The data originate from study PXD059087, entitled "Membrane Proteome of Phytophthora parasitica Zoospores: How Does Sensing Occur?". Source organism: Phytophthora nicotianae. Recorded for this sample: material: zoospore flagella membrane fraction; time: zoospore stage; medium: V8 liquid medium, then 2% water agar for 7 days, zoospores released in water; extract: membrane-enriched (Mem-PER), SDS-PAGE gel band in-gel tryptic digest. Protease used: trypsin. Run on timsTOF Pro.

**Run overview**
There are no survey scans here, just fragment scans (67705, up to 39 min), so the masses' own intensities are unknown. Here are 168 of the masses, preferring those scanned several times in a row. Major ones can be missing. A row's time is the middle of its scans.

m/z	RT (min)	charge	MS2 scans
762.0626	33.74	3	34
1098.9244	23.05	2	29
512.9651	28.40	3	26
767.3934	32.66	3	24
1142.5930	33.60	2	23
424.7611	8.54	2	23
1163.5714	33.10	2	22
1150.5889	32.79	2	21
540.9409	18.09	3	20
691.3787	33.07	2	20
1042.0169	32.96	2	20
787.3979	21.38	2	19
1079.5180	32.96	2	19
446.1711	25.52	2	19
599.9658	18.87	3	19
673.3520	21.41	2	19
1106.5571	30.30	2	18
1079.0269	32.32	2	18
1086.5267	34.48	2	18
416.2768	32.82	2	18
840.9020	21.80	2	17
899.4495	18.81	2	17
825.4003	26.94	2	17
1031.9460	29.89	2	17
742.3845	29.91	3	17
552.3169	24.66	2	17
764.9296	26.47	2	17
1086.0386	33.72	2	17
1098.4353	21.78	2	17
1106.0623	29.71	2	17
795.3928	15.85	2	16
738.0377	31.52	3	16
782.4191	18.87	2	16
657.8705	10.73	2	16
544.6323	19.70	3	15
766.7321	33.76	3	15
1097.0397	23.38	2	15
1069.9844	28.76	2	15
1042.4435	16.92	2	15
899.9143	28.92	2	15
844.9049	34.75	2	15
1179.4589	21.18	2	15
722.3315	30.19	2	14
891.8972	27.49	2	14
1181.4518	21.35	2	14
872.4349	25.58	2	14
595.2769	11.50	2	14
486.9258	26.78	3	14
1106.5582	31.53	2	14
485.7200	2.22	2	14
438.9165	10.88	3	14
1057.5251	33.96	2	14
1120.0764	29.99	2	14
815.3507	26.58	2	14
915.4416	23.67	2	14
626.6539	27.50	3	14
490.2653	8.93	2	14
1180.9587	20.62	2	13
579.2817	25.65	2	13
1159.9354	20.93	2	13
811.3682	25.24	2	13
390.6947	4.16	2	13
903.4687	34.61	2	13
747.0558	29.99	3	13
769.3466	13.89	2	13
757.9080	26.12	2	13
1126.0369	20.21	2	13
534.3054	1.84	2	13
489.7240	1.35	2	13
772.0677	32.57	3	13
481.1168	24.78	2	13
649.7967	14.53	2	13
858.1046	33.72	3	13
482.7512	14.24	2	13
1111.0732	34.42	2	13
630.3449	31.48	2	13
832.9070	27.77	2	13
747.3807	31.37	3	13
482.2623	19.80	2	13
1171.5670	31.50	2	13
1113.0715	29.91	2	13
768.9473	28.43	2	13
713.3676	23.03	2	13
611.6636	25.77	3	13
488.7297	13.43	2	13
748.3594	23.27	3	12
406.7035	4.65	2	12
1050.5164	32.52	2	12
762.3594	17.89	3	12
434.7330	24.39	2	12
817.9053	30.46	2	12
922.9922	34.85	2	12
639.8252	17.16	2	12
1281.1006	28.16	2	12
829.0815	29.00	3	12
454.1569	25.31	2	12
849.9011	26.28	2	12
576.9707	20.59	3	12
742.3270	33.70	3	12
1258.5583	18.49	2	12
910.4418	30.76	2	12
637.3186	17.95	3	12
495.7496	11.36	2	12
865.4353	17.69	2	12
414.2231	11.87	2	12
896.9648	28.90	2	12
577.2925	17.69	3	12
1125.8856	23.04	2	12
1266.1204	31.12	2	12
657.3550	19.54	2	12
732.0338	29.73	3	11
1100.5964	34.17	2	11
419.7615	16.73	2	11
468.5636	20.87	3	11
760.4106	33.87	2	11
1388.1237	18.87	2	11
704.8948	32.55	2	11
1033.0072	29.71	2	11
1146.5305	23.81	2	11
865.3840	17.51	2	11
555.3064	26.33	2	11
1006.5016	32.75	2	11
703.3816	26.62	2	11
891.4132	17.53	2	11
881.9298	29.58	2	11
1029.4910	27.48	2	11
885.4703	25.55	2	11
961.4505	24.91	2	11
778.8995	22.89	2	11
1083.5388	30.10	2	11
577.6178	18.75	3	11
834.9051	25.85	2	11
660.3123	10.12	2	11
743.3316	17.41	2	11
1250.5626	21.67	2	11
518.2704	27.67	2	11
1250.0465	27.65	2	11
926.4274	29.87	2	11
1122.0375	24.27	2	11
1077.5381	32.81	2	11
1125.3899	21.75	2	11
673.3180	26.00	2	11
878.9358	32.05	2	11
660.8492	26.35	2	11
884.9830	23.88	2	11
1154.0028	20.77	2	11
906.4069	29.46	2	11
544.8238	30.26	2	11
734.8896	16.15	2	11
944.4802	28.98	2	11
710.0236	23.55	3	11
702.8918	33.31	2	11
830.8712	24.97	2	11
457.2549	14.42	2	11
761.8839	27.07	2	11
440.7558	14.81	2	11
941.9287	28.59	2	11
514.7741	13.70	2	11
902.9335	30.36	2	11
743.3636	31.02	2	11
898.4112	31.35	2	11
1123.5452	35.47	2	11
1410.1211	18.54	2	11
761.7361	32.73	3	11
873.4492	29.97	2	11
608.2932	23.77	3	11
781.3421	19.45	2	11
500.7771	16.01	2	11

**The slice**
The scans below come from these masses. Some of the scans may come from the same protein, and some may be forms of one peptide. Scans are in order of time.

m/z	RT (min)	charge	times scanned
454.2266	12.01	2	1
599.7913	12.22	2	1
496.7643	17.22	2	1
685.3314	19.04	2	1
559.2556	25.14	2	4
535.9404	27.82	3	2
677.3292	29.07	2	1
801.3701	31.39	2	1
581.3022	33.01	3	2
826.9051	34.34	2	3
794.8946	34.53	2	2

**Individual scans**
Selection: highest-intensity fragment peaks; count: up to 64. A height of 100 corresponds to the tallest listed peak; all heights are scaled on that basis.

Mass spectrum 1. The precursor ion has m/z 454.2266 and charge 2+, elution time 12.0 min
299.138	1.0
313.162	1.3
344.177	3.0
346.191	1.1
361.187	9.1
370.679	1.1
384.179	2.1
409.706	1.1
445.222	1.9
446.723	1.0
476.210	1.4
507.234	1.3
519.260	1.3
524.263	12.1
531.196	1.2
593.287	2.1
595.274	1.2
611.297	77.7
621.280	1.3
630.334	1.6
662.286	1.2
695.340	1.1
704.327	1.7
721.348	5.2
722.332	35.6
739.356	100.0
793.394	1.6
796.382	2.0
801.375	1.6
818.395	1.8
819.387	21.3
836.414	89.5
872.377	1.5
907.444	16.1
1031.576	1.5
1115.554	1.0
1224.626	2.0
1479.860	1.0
Peak annotations:
| m/z | ion |
|---|---|
| 524.263 | y3 +YWR |
| 611.297 | y4 +S |
| 739.356 | y5 +Q |
| 836.414 | y6 +P |
| 344.177 | y2-NH3 |
| 507.234 | y3-NH3 |
| 593.287 | y4-H2O |
| 721.348 | y5-H2O |
| 722.332 | y5-NH3 |
| 818.395 | y6-H2O |
| 819.387 | y6-NH3 |
| 409.706 | y6-H2O++ |
| 445.222 | prec-H2O++ |
| 907.444 | prec |
Candidates: {"APQSYWR": "strong"}
From: Uncharacterized protein (L916_08786, W2J0N1)

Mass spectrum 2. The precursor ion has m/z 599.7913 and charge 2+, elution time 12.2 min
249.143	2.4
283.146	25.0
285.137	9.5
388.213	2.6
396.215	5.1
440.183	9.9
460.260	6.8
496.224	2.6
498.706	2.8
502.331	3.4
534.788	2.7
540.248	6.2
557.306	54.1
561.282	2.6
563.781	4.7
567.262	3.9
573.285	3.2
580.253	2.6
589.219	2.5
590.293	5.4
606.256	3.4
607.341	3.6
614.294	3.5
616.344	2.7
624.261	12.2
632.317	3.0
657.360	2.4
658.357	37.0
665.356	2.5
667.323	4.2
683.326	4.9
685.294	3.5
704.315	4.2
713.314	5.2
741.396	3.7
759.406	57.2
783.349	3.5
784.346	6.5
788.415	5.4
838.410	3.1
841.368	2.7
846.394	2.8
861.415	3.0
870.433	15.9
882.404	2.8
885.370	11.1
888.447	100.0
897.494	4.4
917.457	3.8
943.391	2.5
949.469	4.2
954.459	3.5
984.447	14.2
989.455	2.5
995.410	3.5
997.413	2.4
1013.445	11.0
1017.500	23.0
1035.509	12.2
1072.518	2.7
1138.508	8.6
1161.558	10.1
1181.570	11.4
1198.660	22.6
Peak annotations:
| m/z | ion |
|---|---|
| 460.260 | y5 |
| 557.306 | y6 +P |
| 658.357 | y7 +T |
| 759.406 | y8 +T |
| 888.447 | y9 +E |
| 1035.509 | y10 +F |
| 440.183 | b3 +YFE |
| 741.396 | y8-H2O |
| 870.433 | y9-H2O |
| 1017.500 | y10-H2O |
| 624.261 | b5-H2O |
| 283.146 | a2 |
Candidates: {"YFETTPANAGK": "very strong"}
From: Pentatricopeptide repeat-containing protein (AM587_10012861, A0A0W8CRC7)

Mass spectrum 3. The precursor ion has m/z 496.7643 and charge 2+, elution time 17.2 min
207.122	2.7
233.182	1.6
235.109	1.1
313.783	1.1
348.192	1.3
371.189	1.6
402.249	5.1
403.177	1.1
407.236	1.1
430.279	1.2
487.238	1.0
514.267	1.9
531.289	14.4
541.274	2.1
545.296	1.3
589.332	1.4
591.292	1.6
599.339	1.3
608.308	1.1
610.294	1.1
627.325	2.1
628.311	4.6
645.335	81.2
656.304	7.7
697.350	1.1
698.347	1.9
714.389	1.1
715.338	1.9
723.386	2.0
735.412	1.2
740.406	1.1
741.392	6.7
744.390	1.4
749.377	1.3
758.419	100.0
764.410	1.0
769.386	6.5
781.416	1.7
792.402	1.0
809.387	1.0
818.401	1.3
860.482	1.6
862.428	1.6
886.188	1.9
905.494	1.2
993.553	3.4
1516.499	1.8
Peak annotations:
| m/z | ion |
|---|---|
| 402.249 | y3 +QVR |
| 531.289 | y4 +E |
| 645.335 | y5 +N |
| 758.419 | y6 +L |
| 905.494 | y7 +F |
| 235.109 | b2 +SF |
| 348.192 | b3 +L |
| 591.292 | b5 +NE |
| 818.401 | b7 +QV |
| 514.267 | y4-NH3 |
| 627.325 | y5-H2O |
| 628.311 | y5-NH3 |
| 740.406 | y6-H2O |
| 741.392 | y6-NH3 |
Candidates: {"SFLNEQVR": "very strong"}
From: Pentatricopeptide repeat-containing protein (AM587_10012861, A0A0W8CRC7)

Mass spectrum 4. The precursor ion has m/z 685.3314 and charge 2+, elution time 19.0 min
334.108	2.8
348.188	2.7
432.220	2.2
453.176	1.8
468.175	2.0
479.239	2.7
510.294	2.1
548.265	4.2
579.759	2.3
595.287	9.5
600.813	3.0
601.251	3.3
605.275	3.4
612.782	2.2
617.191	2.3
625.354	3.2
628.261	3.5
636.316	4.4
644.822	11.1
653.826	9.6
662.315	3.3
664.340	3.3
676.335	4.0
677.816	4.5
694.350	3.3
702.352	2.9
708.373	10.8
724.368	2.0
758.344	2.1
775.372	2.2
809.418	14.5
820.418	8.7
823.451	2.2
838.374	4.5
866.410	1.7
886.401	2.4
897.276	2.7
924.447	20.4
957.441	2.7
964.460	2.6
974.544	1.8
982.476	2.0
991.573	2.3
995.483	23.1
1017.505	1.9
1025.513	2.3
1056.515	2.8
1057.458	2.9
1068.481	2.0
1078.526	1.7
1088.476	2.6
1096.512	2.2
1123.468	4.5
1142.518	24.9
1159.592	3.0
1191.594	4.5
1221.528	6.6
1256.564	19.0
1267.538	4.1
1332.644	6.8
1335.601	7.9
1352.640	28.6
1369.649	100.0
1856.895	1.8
Peak annotations:
| m/z | ion |
|---|---|
| 432.220 | y4 |
| 595.287 | y5 +Y |
| 708.373 | y6 +L |
| 809.418 | y7 +T |
| 924.447 | y8 +D |
| 995.483 | y9 +A |
| 1142.518 | y10 +M[Oxidation] |
| 1256.564 | y11 +N |
| 775.372 | b7 |
| 1078.526 | y10-CH4SO |
| 758.344 | b7-NH3 |
| 1369.649 | prec |
| 334.108 | int. M[Oxidation]AD |
Candidates: {"LNM[Oxidation]ADTLYDAAR": "very strong"}
From: Pentatricopeptide repeat-containing protein (AM587_10012861, A0A0W8CRC7)

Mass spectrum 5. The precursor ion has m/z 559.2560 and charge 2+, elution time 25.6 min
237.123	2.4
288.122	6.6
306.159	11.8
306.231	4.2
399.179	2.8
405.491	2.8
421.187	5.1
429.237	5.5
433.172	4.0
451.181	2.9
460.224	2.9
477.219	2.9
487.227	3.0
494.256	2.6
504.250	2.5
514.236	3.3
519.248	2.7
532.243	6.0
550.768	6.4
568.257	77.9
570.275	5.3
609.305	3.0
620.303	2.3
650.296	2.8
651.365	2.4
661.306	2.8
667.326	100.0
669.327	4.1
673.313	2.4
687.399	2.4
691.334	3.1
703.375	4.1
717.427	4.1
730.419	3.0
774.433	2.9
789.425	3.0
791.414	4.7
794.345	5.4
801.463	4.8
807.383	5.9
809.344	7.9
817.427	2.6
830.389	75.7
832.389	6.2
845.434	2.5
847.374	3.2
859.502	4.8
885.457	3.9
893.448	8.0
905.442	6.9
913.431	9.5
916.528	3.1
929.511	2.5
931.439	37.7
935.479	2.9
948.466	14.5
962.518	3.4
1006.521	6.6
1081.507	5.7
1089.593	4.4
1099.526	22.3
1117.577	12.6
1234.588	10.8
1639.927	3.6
Peak annotations:
| m/z | ion |
|---|---|
| 306.159 | y2 +MR |
| 421.187 | y3 +D |
| 568.257 | y4 +F |
| 667.326 | y5 +V |
| 830.389 | y6 +Y |
| 931.439 | y7 +T |
| 288.122 | b3 +GET |
| 451.181 | b4 +Y |
| 650.296 | y5-NH3 |
| 913.431 | y7-H2O |
| 433.172 | b4-H2O |
| 532.243 | b5-H2O |
| 794.345 | b7-H2O |
Candidates: {"GETYVFDMR": "very strong"}
From: Pentatricopeptide repeat-containing protein (AM587_10012861, A0A0W8CRC7)

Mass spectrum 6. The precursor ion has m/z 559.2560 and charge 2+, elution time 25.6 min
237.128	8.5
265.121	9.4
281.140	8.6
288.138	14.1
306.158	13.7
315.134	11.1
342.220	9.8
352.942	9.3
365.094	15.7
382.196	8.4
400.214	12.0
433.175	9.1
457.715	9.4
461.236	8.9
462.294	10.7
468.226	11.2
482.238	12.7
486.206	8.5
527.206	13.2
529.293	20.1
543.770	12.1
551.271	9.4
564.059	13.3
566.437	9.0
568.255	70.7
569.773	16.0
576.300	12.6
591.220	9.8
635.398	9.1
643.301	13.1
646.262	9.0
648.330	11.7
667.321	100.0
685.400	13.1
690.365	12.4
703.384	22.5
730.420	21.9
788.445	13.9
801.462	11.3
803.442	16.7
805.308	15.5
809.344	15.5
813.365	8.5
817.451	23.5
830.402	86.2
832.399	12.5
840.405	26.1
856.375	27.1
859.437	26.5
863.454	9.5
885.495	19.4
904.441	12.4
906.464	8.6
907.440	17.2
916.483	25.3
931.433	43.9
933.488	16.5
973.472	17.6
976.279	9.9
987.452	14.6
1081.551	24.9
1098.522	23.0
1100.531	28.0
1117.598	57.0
The same precursor as scan 5 and at about the same time. Shared peaks include scan 5's y2, y4, y5 and y7.
Peak annotations:
| m/z | ion |
|---|---|
| 306.158 | y2 +MR |
| 568.255 | y4 +FD |
| 667.321 | y5 +V |
| 931.433 | y7 +TY |
| 813.365 | y6-NH3 |
| 433.175 | b4-H2O |
Candidates: {"GETYVFDMR": "very strong"}
From: Pentatricopeptide repeat-containing protein (AM587_10012861, A0A0W8CRC7)

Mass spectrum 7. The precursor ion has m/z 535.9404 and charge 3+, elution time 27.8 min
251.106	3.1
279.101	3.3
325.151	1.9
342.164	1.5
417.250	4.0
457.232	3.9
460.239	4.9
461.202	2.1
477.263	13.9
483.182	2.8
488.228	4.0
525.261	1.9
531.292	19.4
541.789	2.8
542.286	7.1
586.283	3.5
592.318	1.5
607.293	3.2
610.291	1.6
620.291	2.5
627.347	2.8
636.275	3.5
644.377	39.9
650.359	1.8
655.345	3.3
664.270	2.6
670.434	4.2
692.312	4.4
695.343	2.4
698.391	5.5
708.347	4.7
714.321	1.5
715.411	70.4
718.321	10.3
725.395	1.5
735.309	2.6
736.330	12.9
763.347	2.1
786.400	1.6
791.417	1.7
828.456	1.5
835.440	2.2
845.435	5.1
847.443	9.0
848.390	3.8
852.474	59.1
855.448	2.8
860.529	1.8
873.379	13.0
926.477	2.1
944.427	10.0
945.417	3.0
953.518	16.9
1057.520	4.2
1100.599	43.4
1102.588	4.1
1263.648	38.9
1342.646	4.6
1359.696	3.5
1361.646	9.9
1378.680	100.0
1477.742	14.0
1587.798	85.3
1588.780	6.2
Peak annotations:
| m/z | ion |
|---|---|
| 417.250 | y3 +LER |
| 531.292 | y4 +N |
| 644.377 | y5 +I |
| 715.411 | y6 +A |
| 852.474 | y7 +H |
| 953.518 | y8 +T |
| 477.263 | y8++ |
| 1100.599 | y9 +F |
| 1263.648 | y10 +Y |
| 1378.680 | y11 +D |
| 1477.742 | y12 +V |
| 627.347 | y5-NH3 |
| 698.391 | y6-NH3 |
| 835.440 | y7-NH3 |
| 541.789 | y9-H2O++ |
| 542.286 | y9-NH3++ |
| 1361.646 | y11-NH3 |
| 325.151 | b3-H2O |
| 636.275 | b5-NH3 |
| 736.330 | b6-H2O |
| 873.379 | b7-H2O |
| 944.427 | b8-H2O |
| 945.417 | b8-NH3 |
| 1057.520 | b9-H2O |
| 586.283 | b10-H2O++ |
| 251.106 | int. DY-CO |
| 279.101 | int. DY |
Candidates: {"QVDYFTHAINLER": "very strong"}
From: Uncharacterized protein (L916_08786, W2J0N1)

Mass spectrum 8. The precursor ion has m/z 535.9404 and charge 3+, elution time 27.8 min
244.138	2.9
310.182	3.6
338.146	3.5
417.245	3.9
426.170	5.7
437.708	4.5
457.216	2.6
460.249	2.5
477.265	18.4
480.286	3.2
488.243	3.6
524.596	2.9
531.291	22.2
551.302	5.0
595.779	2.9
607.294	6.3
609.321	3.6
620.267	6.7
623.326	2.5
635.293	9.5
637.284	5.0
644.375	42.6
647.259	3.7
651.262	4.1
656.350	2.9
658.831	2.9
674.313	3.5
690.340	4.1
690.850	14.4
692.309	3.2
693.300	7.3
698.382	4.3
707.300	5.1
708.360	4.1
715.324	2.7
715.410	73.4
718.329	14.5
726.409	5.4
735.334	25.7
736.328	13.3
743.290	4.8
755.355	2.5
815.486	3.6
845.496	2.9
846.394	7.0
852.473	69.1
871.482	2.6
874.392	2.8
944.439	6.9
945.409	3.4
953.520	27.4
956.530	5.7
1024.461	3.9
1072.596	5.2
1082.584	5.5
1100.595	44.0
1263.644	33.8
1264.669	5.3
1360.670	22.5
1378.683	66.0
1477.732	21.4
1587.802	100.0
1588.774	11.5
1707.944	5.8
Same precursor as scan 7 and at about the same time. Shared peaks include that scan's y6, y7, y8, y8++, y9, y10, y11 and y12.
Peak annotations:
| m/z | ion |
|---|---|
| 417.245 | y3 +LER |
| 531.291 | y4 +N |
| 644.375 | y5 +I |
| 715.410 | y6 +A |
| 852.473 | y7 +H |
| 953.520 | y8 +T |
| 477.265 | y8++ |
| 1100.595 | y9 +F |
| 1263.644 | y10 +Y |
| 1378.683 | y11 +D |
| 1477.732 | y12 +V |
| 698.382 | y6-NH3 |
| 1082.584 | y9-H2O |
| 623.326 | y10-H2O++ |
| 1360.670 | y11-H2O |
| 635.293 | b5-H2O |
| 736.328 | b6-H2O |
| 944.439 | b8-H2O |
| 945.409 | b8-NH3 |
| 426.170 | int. DYF |
Candidates: {"QVDYFTHAINLER": "very strong"}
From: Uncharacterized protein (L916_08786, W2J0N1)

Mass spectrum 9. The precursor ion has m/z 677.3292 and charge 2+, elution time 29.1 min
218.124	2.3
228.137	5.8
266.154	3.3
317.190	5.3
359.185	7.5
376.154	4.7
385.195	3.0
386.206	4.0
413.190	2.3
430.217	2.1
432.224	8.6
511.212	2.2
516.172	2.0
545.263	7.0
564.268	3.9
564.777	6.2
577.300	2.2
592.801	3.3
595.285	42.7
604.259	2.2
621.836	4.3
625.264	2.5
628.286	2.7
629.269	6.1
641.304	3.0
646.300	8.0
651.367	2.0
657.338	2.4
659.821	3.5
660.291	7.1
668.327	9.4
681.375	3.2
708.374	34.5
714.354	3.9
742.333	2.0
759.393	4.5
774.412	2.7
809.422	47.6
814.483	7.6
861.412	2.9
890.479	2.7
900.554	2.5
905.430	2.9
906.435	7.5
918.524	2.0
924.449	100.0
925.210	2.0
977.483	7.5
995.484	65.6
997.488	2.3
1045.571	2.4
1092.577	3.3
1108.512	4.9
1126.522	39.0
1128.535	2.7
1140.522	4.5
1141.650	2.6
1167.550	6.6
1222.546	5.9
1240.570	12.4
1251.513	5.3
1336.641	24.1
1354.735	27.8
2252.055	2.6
Against scan 4, the neutral mass is about 16.00 Da lighter. Shared peaks include scan 4's y4, y5, y6, y7, y8 and y9. Shifted by that mass: that scan's y10 to 1126.522, y11 to 1240.570.
Peak annotations:
| m/z | ion |
|---|---|
| 317.190 | y3 +AAR |
| 432.224 | y4 +D |
| 595.285 | y5 +Y |
| 708.374 | y6 +L |
| 809.422 | y7 +T |
| 924.449 | y8 +D |
| 995.484 | y9 +A |
| 1126.522 | y10 +M |
| 1240.570 | y11 +N |
| 228.137 | b2 +LN |
| 430.217 | b4 +MA |
| 646.300 | b6 +DT |
| 1108.512 | b10 |
| 906.435 | y8-H2O |
| 977.483 | y9-H2O |
| 1222.546 | y11-H2O |
| 413.190 | b4-NH3 |
| 628.286 | b6-H2O |
| 629.269 | b6-NH3 |
| 742.333 | b7-NH3 |
| 905.430 | b8-NH3 |
| 668.327 | prec-H2O++ |
Candidates: {"LNMADTLYDAAR": "very strong"}
From: Pentatricopeptide repeat-containing protein (AM587_10012861, A0A0W8CRC7)

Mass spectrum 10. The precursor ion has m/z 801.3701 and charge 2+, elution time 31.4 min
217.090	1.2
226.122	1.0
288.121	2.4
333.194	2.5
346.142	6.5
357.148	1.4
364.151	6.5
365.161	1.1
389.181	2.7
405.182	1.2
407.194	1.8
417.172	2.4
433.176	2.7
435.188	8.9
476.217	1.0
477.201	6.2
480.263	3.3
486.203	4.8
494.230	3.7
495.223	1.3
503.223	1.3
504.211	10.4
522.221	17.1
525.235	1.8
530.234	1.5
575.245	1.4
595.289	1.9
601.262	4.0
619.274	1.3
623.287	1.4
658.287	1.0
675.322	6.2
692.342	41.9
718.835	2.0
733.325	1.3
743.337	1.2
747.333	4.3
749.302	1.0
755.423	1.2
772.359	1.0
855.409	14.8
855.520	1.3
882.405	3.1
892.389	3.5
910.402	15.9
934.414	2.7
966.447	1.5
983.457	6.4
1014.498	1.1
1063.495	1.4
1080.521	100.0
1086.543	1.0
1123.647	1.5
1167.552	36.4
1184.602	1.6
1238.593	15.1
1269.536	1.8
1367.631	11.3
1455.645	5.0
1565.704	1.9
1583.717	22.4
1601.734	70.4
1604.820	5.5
Peak annotations:
| m/z | ion |
|---|---|
| 333.194 | y2 +WK |
| 480.263 | y3 +F |
| 595.289 | y4 +D |
| 692.342 | y5 +P |
| 855.409 | y6 +Y |
| 983.457 | y7 +Q |
| 1080.521 | y8 +P |
| 1167.552 | y9 +S |
| 1238.593 | y10 +A |
| 1367.631 | y11 +E |
| 364.151 | b3 +FSE |
| 435.188 | b4 +A |
| 522.221 | b5 +S |
| 619.274 | b6 +P |
| 747.333 | b7 +Q |
| 910.402 | b8 +Y |
| 1269.536 | b11 +PDF |
| 675.322 | y5-NH3 |
| 966.447 | y7-NH3 |
| 1063.495 | y8-NH3 |
| 718.835 | y12-H2O++ |
| 346.142 | b3-H2O |
| 417.172 | b4-H2O |
| 504.211 | b5-H2O |
| 601.262 | b6-H2O |
| 892.389 | b8-H2O |
| 407.194 | a4 |
| 494.230 | a5 |
| 882.405 | a8 |
| 1601.734 | prec |
| 288.121 | int. SEA |
| 389.181 | int. PQY |
| 476.217 | int. SPQY |
Candidates: {"FSEASPQYPDFWK": "very strong"}
From: Uncharacterized protein (L916_08786, W2J0N1)

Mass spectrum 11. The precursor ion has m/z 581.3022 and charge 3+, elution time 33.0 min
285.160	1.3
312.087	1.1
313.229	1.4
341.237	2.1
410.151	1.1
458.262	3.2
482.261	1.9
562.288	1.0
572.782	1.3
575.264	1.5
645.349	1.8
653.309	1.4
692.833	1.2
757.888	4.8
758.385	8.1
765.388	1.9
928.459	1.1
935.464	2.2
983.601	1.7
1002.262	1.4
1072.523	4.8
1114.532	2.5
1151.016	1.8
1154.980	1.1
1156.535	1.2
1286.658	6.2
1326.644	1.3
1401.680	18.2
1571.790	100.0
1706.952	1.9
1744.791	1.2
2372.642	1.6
Peak annotations:
| m/z | ion |
|---|---|
| 458.262 | y4 |
| 935.464 | y7 +QYW |
| 1072.523 | y8 +H |
| 1286.658 | y10 +TL |
| 1401.680 | y11 +D |
| 757.888 | y12++ +I |
| 1571.790 | y13 +G |
| 692.833 | y11-NH3++ |
| 575.264 | int. QYWP |
| 758.385 | y12++ iso1 |
Candidates: {"GLGIDTLHQYWPDVK": "very strong"}
From: Uncharacterized protein (L916_08786, W2J0N1)

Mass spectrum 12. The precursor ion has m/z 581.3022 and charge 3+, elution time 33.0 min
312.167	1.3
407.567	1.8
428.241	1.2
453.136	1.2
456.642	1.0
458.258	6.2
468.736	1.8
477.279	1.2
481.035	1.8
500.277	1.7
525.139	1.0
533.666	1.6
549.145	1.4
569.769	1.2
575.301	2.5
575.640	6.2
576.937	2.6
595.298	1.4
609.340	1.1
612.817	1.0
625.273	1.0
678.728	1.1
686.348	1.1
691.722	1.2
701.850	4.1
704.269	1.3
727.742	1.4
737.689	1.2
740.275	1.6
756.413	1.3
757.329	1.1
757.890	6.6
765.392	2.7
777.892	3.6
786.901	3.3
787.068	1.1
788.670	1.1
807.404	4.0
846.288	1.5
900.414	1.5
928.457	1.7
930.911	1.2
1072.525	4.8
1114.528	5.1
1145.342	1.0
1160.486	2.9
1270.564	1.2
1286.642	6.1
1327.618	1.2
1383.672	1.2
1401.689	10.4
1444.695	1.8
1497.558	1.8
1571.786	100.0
The same precursor as scan 11 and at about the same time. Recurring here: scan 11's y4, y8, y10, y11, y12++ and y13.
Peak annotations:
| m/z | ion |
|---|---|
| 458.258 | y4 |
| 807.404 | y6 +YW |
| 1072.525 | y8 +HQ |
| 1286.642 | y10 +TL |
| 1401.689 | y11 +D |
| 757.890 | y12++ +I |
| 1571.786 | y13 +G |
| 1383.672 | y11-H2O |
| 777.892 | y13-NH3++ |
| 575.301 | prec-H2O+++ |
Candidates: {"GLGIDTLHQYWPDVK": "very strong"}
From: Uncharacterized protein (L916_08786, W2J0N1)

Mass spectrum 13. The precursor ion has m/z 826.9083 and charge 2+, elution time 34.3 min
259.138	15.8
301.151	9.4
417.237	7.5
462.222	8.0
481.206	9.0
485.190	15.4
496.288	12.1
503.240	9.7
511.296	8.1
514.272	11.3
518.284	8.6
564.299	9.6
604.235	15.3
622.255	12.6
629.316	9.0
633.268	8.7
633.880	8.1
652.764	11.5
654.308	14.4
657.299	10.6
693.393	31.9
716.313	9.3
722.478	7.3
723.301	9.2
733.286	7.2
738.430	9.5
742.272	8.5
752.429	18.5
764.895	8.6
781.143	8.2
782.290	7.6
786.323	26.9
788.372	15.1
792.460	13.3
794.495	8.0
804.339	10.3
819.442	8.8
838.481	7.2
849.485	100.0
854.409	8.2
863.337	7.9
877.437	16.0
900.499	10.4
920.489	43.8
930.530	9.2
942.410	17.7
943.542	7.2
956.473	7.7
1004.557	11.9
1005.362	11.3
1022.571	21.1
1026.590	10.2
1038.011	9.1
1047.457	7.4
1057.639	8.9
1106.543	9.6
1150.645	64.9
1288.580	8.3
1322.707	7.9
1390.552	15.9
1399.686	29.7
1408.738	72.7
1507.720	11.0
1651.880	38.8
Peak annotations: -
Candidates: no reliable match

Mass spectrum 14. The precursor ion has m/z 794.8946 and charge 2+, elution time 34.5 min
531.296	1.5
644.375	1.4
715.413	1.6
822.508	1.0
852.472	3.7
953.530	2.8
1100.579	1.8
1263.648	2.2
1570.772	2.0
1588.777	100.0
Compared with scan 7, the neutral mass is about 17.02 Da lighter. The peaks in common include that scan's y4, y5, y6, y7, y8, y9 and y10.
Peak annotations:
| m/z | ion |
|---|---|
| 531.296 | y4 |
| 644.375 | y5 +I |
| 715.413 | y6 +A |
| 852.472 | y7 +H |
| 953.530 | y8 +T |
| 1100.579 | y9 +F |
| 1263.648 | y10 +Y |
| 1588.777 | prec |
Candidates: {"[Gln->pyro-Glu]-QVDYFTHAINLER": "strong"}
From: Uncharacterized protein (L916_08786, W2J0N1)

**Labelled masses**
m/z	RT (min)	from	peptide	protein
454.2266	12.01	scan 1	APQSYWR	Uncharacterized protein (W2J0N1)
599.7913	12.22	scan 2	YFETTPANAGK	Pentatricopeptide repeat-containing protein (A0A0W8CRC7)
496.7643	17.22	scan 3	SFLNEQVR	Pentatricopeptide repeat-containing protein (A0A0W8CRC7)
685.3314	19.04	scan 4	LNM[Oxidation]ADTLYDAAR	Pentatricopeptide repeat-containing protein (A0A0W8CRC7)
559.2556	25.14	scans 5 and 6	GETYVFDMR	Pentatricopeptide repeat-containing protein (A0A0W8CRC7)
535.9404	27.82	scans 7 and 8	QVDYFTHAINLER	Uncharacterized protein (W2J0N1)
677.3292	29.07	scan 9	LNMADTLYDAAR	Pentatricopeptide repeat-containing protein (A0A0W8CRC7)
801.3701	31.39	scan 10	FSEASPQYPDFWK	Uncharacterized protein (W2J0N1)
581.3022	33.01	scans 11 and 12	GLGIDTLHQYWPDVK	Uncharacterized protein (W2J0N1)
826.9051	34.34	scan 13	unknown	-
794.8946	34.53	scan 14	[Gln->pyro-Glu]-QVDYFTHAINLER	Uncharacterized protein (W2J0N1)

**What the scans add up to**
- Scans 1, 7, 8, 10, 11, 12 and 14: 4 peptides of Uncharacterized protein (L916_08786, W2J0N1). These scans cover residues 104-110, 144-171 and 185-197 of its 283 residues.
- Scans 2, 3, 4, 5, 6 and 9: 4 peptides of Pentatricopeptide repeat-containing protein (AM587_10012861, A0A0W8CRC7). These scans cover residues 517-528, 541-557 and 643-653 of its 657 residues.